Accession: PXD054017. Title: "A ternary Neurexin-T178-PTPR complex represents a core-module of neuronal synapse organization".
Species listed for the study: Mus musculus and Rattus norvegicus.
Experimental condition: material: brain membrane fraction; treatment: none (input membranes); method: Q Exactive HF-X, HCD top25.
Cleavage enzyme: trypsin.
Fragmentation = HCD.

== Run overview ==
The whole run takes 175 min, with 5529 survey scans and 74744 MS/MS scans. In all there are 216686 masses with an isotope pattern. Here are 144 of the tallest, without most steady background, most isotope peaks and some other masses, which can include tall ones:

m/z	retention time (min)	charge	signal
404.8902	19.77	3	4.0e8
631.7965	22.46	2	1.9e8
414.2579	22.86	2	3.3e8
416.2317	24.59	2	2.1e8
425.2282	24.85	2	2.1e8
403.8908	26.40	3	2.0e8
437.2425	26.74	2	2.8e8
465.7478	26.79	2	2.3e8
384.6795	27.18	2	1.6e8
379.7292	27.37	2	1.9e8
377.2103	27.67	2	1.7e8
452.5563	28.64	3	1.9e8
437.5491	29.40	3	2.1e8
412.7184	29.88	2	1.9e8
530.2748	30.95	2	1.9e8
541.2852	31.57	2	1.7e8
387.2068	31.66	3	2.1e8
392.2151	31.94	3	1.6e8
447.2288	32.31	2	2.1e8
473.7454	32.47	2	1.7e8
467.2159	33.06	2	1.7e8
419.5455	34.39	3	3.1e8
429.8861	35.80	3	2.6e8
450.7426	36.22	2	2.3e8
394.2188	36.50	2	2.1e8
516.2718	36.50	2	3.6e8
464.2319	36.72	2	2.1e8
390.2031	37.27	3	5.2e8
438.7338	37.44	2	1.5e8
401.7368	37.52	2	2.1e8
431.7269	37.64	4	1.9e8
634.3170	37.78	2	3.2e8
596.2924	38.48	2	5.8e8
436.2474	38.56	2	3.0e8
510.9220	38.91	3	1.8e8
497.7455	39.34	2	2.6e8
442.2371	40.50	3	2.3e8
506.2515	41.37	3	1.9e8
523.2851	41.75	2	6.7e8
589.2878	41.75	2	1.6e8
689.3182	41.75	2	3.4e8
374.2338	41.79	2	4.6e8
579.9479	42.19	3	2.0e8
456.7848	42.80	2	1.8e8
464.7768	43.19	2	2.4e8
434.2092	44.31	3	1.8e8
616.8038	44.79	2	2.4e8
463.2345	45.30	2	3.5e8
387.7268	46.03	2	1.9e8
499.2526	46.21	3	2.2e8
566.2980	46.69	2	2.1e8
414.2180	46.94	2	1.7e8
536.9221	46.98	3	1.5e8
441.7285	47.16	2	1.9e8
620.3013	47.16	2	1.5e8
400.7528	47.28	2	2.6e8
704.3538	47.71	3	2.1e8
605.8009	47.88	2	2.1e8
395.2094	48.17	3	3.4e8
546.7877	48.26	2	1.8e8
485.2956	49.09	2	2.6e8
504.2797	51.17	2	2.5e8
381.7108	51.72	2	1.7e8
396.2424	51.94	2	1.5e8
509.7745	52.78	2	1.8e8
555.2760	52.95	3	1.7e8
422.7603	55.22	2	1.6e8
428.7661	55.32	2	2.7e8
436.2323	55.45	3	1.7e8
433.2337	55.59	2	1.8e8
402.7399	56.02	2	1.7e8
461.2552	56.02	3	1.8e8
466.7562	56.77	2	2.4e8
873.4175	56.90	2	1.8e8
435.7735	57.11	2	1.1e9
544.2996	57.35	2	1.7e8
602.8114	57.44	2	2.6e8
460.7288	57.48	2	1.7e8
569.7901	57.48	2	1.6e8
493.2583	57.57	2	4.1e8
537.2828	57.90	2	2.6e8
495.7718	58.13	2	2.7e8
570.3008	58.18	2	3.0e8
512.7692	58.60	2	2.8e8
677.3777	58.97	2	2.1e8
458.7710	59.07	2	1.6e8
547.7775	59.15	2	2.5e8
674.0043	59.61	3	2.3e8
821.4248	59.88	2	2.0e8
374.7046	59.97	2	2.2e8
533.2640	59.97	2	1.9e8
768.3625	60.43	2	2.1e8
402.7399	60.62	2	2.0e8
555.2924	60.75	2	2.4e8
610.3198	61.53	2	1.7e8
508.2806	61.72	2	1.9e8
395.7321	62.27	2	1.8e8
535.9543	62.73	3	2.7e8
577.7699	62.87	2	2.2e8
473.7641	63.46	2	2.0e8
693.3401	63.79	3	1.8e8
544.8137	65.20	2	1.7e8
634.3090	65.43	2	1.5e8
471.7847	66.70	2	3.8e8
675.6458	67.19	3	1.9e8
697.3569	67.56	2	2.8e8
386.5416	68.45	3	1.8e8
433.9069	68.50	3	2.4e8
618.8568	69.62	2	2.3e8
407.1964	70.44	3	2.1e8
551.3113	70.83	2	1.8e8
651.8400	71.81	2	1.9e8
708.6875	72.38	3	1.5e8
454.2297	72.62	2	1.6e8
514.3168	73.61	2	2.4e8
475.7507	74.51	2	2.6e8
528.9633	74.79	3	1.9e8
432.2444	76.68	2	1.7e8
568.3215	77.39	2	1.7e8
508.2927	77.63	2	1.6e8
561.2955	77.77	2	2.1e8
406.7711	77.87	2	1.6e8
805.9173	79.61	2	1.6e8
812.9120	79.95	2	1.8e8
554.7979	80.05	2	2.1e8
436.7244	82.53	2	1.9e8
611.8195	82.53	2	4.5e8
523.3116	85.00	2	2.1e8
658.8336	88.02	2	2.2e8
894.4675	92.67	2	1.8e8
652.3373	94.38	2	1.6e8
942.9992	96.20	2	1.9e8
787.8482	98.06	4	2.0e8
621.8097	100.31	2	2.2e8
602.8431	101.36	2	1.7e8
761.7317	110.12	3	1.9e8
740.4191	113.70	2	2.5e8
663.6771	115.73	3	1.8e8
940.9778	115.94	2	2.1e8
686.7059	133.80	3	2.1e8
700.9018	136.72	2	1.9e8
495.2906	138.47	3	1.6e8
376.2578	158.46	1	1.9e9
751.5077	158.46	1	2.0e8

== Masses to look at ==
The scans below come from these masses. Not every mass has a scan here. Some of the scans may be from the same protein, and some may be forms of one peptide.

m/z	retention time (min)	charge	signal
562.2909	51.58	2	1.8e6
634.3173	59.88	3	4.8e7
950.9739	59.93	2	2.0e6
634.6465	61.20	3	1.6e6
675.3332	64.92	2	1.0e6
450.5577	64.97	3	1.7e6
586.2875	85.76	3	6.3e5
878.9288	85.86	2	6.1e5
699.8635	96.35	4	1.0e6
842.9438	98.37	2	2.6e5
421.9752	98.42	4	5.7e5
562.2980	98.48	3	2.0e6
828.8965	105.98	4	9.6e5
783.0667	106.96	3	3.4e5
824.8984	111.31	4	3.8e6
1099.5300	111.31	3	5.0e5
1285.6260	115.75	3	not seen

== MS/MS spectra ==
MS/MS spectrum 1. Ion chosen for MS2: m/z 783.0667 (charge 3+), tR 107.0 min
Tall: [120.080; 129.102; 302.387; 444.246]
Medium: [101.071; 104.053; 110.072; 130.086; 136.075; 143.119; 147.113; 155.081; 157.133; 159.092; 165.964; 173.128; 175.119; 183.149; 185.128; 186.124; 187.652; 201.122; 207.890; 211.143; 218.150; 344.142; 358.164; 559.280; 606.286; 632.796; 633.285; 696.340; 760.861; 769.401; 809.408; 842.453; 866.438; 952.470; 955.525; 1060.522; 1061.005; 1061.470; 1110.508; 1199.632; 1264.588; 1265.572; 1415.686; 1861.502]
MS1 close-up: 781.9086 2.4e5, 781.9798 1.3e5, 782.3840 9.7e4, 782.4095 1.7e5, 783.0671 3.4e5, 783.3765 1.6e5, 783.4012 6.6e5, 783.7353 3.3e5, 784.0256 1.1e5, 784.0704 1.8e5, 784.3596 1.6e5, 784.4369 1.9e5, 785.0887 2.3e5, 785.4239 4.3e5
Peptide matches:
  KVTVEDLFSEDFKIHDPEAK: fairly high, 90%
What each peak is: 147.11 y1+ +K | 218.15 y2+ +A | 444.25 y4+ +PE | 559.28 y5+ +D | 696.34 y6+ +H | 809.41 y7+ +I | 1199.63 y10+ +DFK | 1415.69 y12+ +SE | 1060.52 y18++ | 952.47 b16++ | 129.10 y1-H2O+ | 130.09 y1-NH3+ | 201.12 y2-NH3+ | 211.14 b2-NH3+ | 760.86 b13-H2O++ | 344.14 VED internal | 358.16 EDL internal | 110.07 immonium H | 120.08 immonium F

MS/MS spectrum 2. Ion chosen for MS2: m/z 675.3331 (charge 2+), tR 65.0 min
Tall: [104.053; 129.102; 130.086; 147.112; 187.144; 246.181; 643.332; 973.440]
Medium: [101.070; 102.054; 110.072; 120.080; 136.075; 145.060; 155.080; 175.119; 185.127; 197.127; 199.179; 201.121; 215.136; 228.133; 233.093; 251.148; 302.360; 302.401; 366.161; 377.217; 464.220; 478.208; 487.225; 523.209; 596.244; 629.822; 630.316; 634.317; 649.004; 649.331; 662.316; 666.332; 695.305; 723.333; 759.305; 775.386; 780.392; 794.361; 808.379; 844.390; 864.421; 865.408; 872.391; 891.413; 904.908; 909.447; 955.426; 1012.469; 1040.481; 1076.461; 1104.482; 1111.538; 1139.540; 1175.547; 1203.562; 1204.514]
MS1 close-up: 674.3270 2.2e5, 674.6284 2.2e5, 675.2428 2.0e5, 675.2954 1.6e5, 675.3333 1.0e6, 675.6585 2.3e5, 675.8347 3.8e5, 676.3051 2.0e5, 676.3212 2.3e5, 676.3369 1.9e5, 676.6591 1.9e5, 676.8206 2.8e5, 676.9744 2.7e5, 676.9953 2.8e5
Peptide matches:
  M[Oxidation]REYYITMVK: high, 99%
What each peak is: 147.11 y1+ +K | 246.18 y2+ +V | 377.22 y3+ +M | 596.24 b4+ | 759.31 b5+ +Y | 872.39 b6+ +I | 973.44 b7+ +T | 487.23 b7++ | 1104.48 b8+ +M | 1203.56 b9+ +V | 129.10 y1-H2O+ | 130.09 y1-NH3+ | 695.31 b5-CH4SO+ | 909.45 b7-CH4SO+ | 955.43 b7-H2O+ | 1040.48 b8-CH4SO+ | 1139.54 b9-CH4SO+ | 844.39 a6+ | 1175.55 a9+ | 643.33 precursor-CH4SO++ | 666.33 precursor-H2O++ | 102.05 immonium E | 104.05 immonium M | 136.08 immonium Y

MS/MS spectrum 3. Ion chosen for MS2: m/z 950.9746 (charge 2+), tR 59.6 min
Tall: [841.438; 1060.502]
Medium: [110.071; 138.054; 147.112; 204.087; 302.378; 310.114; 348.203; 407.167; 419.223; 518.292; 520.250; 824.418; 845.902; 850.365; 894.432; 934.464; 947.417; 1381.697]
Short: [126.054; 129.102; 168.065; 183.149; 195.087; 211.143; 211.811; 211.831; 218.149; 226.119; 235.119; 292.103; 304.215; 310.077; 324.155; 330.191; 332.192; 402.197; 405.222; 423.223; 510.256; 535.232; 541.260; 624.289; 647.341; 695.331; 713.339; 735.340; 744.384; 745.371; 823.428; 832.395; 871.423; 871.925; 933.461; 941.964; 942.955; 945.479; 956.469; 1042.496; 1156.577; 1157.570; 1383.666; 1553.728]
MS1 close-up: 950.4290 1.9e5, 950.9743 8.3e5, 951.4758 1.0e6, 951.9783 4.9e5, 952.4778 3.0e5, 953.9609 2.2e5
Peptide matches:
  IPHGDPQSLDPPEVSNAK: high, 99%
What each peak is: 147.11 y1+ +K | 218.15 y2+ +A | 332.19 y3+ +N | 419.22 y4+ +S | 518.29 y5+ +V | 647.34 y6+ +E | 744.38 y7+ +P | 841.44 y8+ +P | 956.47 y9+ +D | 1156.58 y11+ +SL | 1381.70 y13+ +PQ | 1553.73 y15+ +GD | 845.90 y16++ +H | 894.43 y17++ +P | 211.14 b2+ +IP | 348.20 b3+ +H | 405.22 b4+ +G | 520.25 b5+ +D | 745.37 b7+ +PQ | 832.40 b8+ +S | 945.48 b9+ +L | 1060.50 b10+ +D | 1157.57 b11+ +P | 1383.67 b13+ +PE | 129.10 y1-H2O+ | 402.20 y4-NH3+ | 823.43 y8-H2O+ | 824.42 y8-NH3+ | 330.19 b3-H2O+ | 1042.50 b10-H2O+ | 183.15 a2+ | 941.96 precursor-H2O++ | 195.09 HG internal | 226.12 PQ internal | 235.12 PH internal | 310.11 HGD internal | 324.16 PPE internal | 407.17 PHGD internal | 423.22 LDPP internal | 510.26 PPEVS internal | 541.26 PQSLD internal | 624.29 PPEVSN internal | 110.07 immonium H

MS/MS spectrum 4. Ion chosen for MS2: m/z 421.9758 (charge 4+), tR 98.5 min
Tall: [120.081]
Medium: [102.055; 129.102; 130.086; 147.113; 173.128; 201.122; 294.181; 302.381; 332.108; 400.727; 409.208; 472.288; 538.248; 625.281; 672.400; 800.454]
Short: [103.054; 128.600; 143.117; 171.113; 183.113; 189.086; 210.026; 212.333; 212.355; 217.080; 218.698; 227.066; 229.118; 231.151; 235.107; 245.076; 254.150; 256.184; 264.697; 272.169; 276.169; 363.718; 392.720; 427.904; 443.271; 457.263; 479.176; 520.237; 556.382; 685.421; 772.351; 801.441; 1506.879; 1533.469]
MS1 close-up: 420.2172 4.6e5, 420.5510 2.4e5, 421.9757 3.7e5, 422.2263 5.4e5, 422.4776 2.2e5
Peptide matches:
  KKVTVEDLFSEDFK: high, 99%
What each peak is: 147.11 y1+ +K | 294.18 y2+ +F | 409.21 y3+ +D | 538.25 y4+ +E | 625.28 y5+ +S | 772.35 y6+ +F | 129.10 b2++ +KK | 556.38 b5+ +VTV | 685.42 b6+ +E | 800.45 b7+ +D | 400.73 b7++ | 130.09 y1-NH3+ | 276.17 y2-H2O+ | 520.24 y4-H2O+ | 173.13 VT-CO internal | 183.11 VT-H2O internal | 189.09 SE-CO internal | 201.12 VT internal | 217.08 SE internal | 227.07 ED-H2O internal | 229.12 VE internal | 235.11 FS internal | 245.08 ED internal | 332.11 SED internal | 479.18 FSED internal | 102.06 immonium E | 120.08 immonium F

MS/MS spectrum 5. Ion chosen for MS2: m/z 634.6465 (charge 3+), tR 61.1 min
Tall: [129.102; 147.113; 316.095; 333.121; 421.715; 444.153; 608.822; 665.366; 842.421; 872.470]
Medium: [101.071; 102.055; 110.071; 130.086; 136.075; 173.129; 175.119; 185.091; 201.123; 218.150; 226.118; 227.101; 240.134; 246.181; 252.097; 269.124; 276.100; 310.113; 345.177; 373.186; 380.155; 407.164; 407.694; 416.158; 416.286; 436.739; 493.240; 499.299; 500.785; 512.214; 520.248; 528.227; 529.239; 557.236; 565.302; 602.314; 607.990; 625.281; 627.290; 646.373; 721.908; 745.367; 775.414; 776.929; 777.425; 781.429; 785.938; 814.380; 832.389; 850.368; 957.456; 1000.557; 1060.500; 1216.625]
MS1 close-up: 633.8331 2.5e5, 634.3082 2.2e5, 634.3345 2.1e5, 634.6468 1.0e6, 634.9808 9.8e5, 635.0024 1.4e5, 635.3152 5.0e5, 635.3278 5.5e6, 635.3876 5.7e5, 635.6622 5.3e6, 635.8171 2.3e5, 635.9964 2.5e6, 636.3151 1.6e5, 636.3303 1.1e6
Against scan 3, the neutral mass is about 0.98 Da heavier. Recurring here: scan 3's b5+, b7+, b8+, b10+, y1+ and y2+. Moved by the same mass: that scan's y8+ to 842.42, y9+ to 957.46.
Peptide matches:
  IPHGDPQSLDPPEVSN[Deamidated]AK: fairly high, 85%
What each peak is: 147.11 y1+ +K | 218.15 y2+ +A | 842.42 y8+ | 421.72 y8++ | 957.46 y9+ +D | 520.25 b5+ | 745.37 b7+ +PQ | 373.19 b7++ | 832.39 b8+ +S | 1060.50 b10+ +LD | 129.10 y1-H2O+ | 130.09 y1-NH3+ | 201.12 y2-NH3+ | 814.38 b8-H2O+ | 407.69 b8-H2O++ | 310.11 HGD internal | 407.16 PHGD internal | 528.23 PEVSN[Deamidated] internal | 625.28 PPEVSN[Deamidated] internal | 101.07 immonium Q | 102.06 immonium E | 110.07 immonium H | 529.24 PEVSN[Deamidated] internal isotope

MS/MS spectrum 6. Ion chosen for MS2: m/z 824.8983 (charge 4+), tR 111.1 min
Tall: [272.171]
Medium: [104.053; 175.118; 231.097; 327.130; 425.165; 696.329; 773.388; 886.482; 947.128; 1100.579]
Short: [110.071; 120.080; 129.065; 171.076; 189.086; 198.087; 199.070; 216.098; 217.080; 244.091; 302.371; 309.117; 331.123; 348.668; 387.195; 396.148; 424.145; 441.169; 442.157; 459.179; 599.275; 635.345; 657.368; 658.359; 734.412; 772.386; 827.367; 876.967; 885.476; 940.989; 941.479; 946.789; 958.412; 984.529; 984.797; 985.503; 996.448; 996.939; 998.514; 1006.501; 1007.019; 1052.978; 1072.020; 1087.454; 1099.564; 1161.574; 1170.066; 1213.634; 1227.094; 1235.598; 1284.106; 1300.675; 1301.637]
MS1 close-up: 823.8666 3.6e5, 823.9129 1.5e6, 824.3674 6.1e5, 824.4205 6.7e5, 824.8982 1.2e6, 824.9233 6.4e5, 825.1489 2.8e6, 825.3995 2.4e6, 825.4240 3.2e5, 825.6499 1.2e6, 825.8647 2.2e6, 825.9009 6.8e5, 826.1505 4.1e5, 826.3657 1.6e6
Peptide matches:
  AGSENPSISLHVIGLNGPTHDLEMMPPDDPR: fairly high, 90%
What each peak is: 175.12 y1+ +R | 272.17 y2+ +P | 387.20 y3+ +D | 599.28 y5+ +PD | 696.33 y6+ +P | 348.67 y6++ | 827.37 y7+ +M | 958.41 y8+ +M | 1087.45 y9+ +E | 996.45 y18++ | 1052.98 y19++ +I | 946.79 y26+++ | 984.80 y27+++ +N | 129.07 b2+ +AG | 216.10 b3+ +S | 459.18 b5+ +EN | 1170.07 b23++ | 1235.60 b24++ +M | 198.09 b3-H2O+ | 327.13 b4-H2O+ | 441.17 b5-H2O+ | 442.16 b5-NH3+ | 1161.57 b23-NH3++ | 1227.09 b24-NH3++ | 189.09 SE-CO internal | 199.07 SE-H2O internal | 217.08 SE internal | 244.09 EN internal | 331.12 SEN internal | 425.17 PPDD internal | 635.35 PSISLH internal | 104.05 immonium M | 110.07 immonium H | 947.13 y26+++ isotope | 996.94 y18++ isotope
Probable second peptide in the scan: GSGFSLDVIDGPISQR, charge 2, m/z 824.42; its peaks: 657.37 y6+ | 772.39 y7+ | 885.48 y8+ | 984.53 y9+ | 1099.56 y10+

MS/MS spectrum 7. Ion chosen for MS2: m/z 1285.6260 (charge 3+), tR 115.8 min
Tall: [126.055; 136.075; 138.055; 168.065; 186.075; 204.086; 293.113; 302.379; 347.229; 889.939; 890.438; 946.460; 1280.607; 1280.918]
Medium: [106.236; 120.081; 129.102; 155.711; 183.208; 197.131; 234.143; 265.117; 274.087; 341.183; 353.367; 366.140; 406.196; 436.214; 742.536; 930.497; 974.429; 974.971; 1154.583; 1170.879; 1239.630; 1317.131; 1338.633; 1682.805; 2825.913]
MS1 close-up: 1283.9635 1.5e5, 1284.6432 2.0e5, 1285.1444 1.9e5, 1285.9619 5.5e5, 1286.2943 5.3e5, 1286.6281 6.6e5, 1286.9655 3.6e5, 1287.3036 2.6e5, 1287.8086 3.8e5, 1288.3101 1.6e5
Peptide matches:
  YEISPDKEYVLFSYNVEPVYQHSHTGYYVLSK: low, 60%
What each peak is: 234.14 y2+ +SK | 347.23 y3+ +L | 930.50 y8+ | 1154.58 y10+ +SH | 889.94 y15++ | 293.11 b2+ +YE | 406.20 b3+ +I | 129.10 y1-H2O+ | 265.12 a2+ | 341.18 PDK internal | 120.08 immonium F | 136.08 immonium Y

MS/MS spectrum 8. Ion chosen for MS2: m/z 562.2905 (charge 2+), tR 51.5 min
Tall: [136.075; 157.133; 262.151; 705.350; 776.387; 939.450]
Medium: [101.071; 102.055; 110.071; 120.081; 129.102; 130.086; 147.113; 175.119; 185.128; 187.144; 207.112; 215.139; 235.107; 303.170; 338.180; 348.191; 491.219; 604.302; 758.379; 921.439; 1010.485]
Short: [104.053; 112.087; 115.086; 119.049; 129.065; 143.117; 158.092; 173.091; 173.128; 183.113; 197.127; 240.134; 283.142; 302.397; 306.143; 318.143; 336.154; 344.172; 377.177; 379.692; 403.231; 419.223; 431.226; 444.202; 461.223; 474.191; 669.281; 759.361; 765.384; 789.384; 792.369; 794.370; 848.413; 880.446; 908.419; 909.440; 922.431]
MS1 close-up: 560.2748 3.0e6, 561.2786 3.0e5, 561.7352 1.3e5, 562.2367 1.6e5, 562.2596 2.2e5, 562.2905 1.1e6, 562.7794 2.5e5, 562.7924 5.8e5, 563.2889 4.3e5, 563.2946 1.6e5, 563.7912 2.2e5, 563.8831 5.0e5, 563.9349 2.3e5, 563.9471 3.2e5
Peptide matches:
  LAYATINDSR: high, 99%
What each peak is: 175.12 y1+ +R | 262.15 y2+ +S | 377.18 y3+ +D | 491.22 y4+ +N | 604.30 y5+ +I | 705.35 y6+ +T | 776.39 y7+ +A | 939.45 y8+ +Y | 1010.49 y9+ +A | 185.13 b2+ +LA | 348.19 b3+ +Y | 419.22 b4+ +A | 158.09 y1-NH3+ | 474.19 y4-NH3+ | 344.17 y6-H2O++ | 758.38 y7-H2O+ | 759.36 y7-NH3+ | 379.69 y7-H2O++ | 921.44 y8-H2O+ | 922.43 y8-NH3+ | 461.22 y8-H2O++ | 157.13 a2+ | 173.09 AT internal | 187.14 TI-CO internal | 197.13 TI-H2O internal | 207.11 AY-CO internal | 215.14 TI internal | 235.11 AY internal | 306.14 AYA internal | 318.14 YAT-H2O internal | 336.15 YAT internal | 444.20 TIND internal | 112.09 immonium R-NH3 | 136.08 immonium Y

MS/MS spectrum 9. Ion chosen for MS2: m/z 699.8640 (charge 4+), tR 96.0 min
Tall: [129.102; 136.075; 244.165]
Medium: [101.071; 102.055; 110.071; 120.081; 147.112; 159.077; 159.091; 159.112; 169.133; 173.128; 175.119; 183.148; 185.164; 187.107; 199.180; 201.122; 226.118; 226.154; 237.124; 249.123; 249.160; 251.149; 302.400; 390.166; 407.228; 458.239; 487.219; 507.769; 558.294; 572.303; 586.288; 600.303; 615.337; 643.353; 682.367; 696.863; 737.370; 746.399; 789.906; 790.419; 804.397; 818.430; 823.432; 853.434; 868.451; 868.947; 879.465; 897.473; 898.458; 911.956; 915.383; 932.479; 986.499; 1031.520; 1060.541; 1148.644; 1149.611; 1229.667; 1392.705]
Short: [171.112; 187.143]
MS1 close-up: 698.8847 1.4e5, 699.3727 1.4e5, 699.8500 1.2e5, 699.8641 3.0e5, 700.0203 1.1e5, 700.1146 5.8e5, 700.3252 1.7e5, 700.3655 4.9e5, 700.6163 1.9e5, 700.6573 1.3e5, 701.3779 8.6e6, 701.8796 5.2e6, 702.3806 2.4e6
Peptide matches:
  VPLM[Oxidation]ELPTYTGSVYPTVKPYHYPK: high, 99%
What each peak is: 147.11 y1+ +K | 244.17 y2+ +P | 407.23 y3+ +Y | 804.40 y6+ +PYH | 932.48 y7+ +K | 1229.67 y10+ +PTV | 615.34 y10++ | 1392.71 y11+ +Y | 696.86 y11++ | 746.40 y12++ +V | 789.91 y13++ +S | 818.43 y14++ +G | 868.95 y15++ +T | 586.29 b5+ | 897.47 b8+ +LPT | 1060.54 b9+ +Y | 129.10 y1-H2O+ | 226.15 y2-H2O+ | 458.24 y7-NH3++ | 507.77 y8-NH3++ | 558.29 y9-NH3++ | 879.47 b8-H2O+ | 169.13 a2+ | 159.08 TG internal | 159.11 SV-CO internal | 173.13 TV-CO internal | 187.11 SV internal | 201.12 TV internal | 390.17 LM[Oxidation]E internal | 487.22 PLM[Oxidation]E internal | 600.30 PLM[Oxidation]EL internal | 102.06 immonium E | 110.07 immonium H | 136.08 immonium Y | 790.42 y13++ isotope

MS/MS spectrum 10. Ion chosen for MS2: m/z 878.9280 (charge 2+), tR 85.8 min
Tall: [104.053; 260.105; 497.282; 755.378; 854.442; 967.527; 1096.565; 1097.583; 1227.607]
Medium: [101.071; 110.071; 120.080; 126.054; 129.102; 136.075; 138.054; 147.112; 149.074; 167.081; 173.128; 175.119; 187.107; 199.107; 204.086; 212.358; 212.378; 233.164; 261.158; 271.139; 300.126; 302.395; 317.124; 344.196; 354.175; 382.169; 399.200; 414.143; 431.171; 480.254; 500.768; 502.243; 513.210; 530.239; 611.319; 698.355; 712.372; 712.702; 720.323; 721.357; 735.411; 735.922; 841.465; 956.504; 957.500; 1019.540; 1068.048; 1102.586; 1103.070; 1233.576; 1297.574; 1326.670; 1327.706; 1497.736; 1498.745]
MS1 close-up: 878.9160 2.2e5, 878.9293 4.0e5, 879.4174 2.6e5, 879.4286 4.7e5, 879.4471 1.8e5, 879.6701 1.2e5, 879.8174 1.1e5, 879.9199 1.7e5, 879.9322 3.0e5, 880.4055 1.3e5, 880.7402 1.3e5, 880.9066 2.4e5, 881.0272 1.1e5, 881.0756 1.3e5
Peptide matches:
  MQGNVMELVGSNPPQR: high, 99%
What each peak is: 175.12 y1+ +R | 497.28 y4+ +PPQ | 611.32 y5+ +N | 698.36 y6+ +S | 755.38 y7+ +G | 854.44 y8+ +V | 967.53 y9+ +L | 1096.57 y10+ +E | 1227.61 y11+ +M | 1326.67 y12+ +V | 1497.74 y14+ +GN | 260.11 b2+ +MQ | 317.12 b3+ +G | 431.17 b4+ +N | 530.24 b5+ +V | 480.25 y4-NH3+ | 414.14 b4-NH3+ | 513.21 b5-NH3+ | 502.24 a5+ | 271.14 GNV internal | 300.13 QGN internal | 399.20 QGNV internal | 101.07 immonium Q | 104.05 immonium M | 1097.58 y10+ isotope | 1498.75 y14+ isotope

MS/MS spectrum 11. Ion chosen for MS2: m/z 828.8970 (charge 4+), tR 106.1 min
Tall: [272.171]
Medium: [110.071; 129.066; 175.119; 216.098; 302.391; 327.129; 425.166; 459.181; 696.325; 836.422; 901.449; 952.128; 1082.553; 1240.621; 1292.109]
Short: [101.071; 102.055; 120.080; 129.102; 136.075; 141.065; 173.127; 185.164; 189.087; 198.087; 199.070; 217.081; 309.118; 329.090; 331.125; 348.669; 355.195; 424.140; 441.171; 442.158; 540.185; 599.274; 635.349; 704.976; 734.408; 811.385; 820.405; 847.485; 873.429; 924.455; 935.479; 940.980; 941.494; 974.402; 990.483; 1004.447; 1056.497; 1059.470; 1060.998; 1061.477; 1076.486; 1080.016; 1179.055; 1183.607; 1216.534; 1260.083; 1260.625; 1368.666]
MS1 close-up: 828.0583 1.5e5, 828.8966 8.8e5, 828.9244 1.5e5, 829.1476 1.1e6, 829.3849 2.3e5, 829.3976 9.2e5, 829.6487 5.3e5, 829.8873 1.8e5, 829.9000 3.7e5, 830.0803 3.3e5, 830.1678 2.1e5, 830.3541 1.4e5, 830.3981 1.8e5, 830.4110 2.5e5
Peptide matches:
  AGSENPSISLHVIGLNGPTHDLEM[Oxidation]MPPDDPR: low, 45%
  AGSENPSISLHVIGLNGPTHDLEMM[Oxidation]PPDDPR: low, 45%
The fragments leave the site open.
What each peak is, taking the likeliest candidate: 175.12 y1+ +R | 272.17 y2+ +P | 599.27 y5+ +PDD | 696.33 y6+ +P | 348.67 y6++ | 974.40 y8+ +M[Oxidation]M | 1216.53 y10+ +LE | 1004.45 y18++ | 1061.00 y19++ +I | 1179.06 y21++ +HV | 952.13 y26+++ | 129.07 b2+ +AG | 216.10 b3+ +S | 459.18 b5+ +EN | 198.09 b3-H2O+ | 327.13 b4-H2O+ | 441.17 b5-H2O+ | 442.16 b5-NH3+ | 1076.49 b11-NH3+ | 101.07 a2+ | 189.09 SE-CO internal | 199.07 SE-H2O internal | 217.08 SE internal | 331.13 SEN internal | 425.17 PPDD internal | 635.35 PSISLH internal | 102.06 immonium E | 110.07 immonium H

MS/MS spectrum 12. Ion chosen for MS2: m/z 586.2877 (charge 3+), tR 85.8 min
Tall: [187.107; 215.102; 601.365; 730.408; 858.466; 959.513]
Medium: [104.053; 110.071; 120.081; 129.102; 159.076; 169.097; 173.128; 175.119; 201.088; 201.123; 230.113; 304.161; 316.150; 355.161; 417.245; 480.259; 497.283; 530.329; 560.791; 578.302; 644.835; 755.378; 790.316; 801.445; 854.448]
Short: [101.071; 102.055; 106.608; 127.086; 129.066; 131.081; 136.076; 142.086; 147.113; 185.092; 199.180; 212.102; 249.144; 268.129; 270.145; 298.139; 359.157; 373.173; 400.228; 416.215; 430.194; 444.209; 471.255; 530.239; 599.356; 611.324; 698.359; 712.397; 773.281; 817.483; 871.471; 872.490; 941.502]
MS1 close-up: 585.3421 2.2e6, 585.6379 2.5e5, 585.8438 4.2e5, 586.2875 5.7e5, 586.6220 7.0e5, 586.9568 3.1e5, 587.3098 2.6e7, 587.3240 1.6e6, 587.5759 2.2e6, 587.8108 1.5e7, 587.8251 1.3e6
Same neutral mass as scan 10, at another charge and at about the same time. Shared peaks include that scan's b5+, y1+, y4+, y5+, y6+, y7+ and y8+.
Peptide matches:
  MQGNVMELVGSNPPQR: fairly high, 90%
What each peak is: 175.12 y1+ +R | 400.23 y3+ +PQ | 497.28 y4+ +P | 249.14 y4++ | 611.32 y5+ +N | 698.36 y6+ +S | 755.38 y7+ +G | 854.45 y8+ +V | 530.24 b5+ | 790.32 b7+ +ME | 480.26 y4-NH3+ | 101.07 immonium Q | 102.06 immonium E | 104.05 immonium M

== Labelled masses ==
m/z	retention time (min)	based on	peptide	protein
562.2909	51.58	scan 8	LAYATINDSR	Dpp6
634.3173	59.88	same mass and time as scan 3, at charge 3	IPHGDPQSLDPPEVSNAK	Dpp6
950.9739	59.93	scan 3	IPHGDPQSLDPPEVSNAK	Dpp6
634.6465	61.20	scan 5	IPHGDPQSLDPPEVSN[Deamidated]AK	Dpp6
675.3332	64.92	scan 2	M[Oxidation]REYYITMVK	Dpp6
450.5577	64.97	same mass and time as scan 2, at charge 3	M[Oxidation]REYYITMVK	Dpp6
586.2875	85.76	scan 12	MQGNVMELVGSNPPQR	a variant or close relative of Dpp6
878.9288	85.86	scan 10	MQGNVMELVGSNPPQR	a variant or close relative of Dpp6
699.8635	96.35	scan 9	VPLM[Oxidation]ELPTYTGSVYPTVKPYHYPK	Dpp6
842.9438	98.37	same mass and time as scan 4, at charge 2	KKVTVEDLFSEDFK	Dpp6
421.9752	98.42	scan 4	KKVTVEDLFSEDFK	Dpp6
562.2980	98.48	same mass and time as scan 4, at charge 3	KKVTVEDLFSEDFK	Dpp6
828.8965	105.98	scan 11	AGSENPSISLHVIGLNGPTHDLEM[Oxidation]MPPDDPR (site uncertain)	Dpp6
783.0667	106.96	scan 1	KVTVEDLFSEDFKIHDPEAK	Dpp6
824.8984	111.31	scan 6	AGSENPSISLHVIGLNGPTHDLEMMPPDDPR	Dpp6
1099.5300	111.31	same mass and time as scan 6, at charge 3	AGSENPSISLHVIGLNGPTHDLEMMPPDDPR	Dpp6
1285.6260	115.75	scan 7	YEISPDKEYVLFSYNVEPVYQHSHTGYYVLSK (uncertain)	Dpp6, if the peptide is right

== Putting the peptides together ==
- Scans 1, 2, 3, 4, 5, 6, 8, 9, 10, 11 and 12: 8 peptides of A-type potassium channel modulatory protein DPP6 (Dpp6, Q9Z218) or of its close relatives. Scan 7 may belong here too.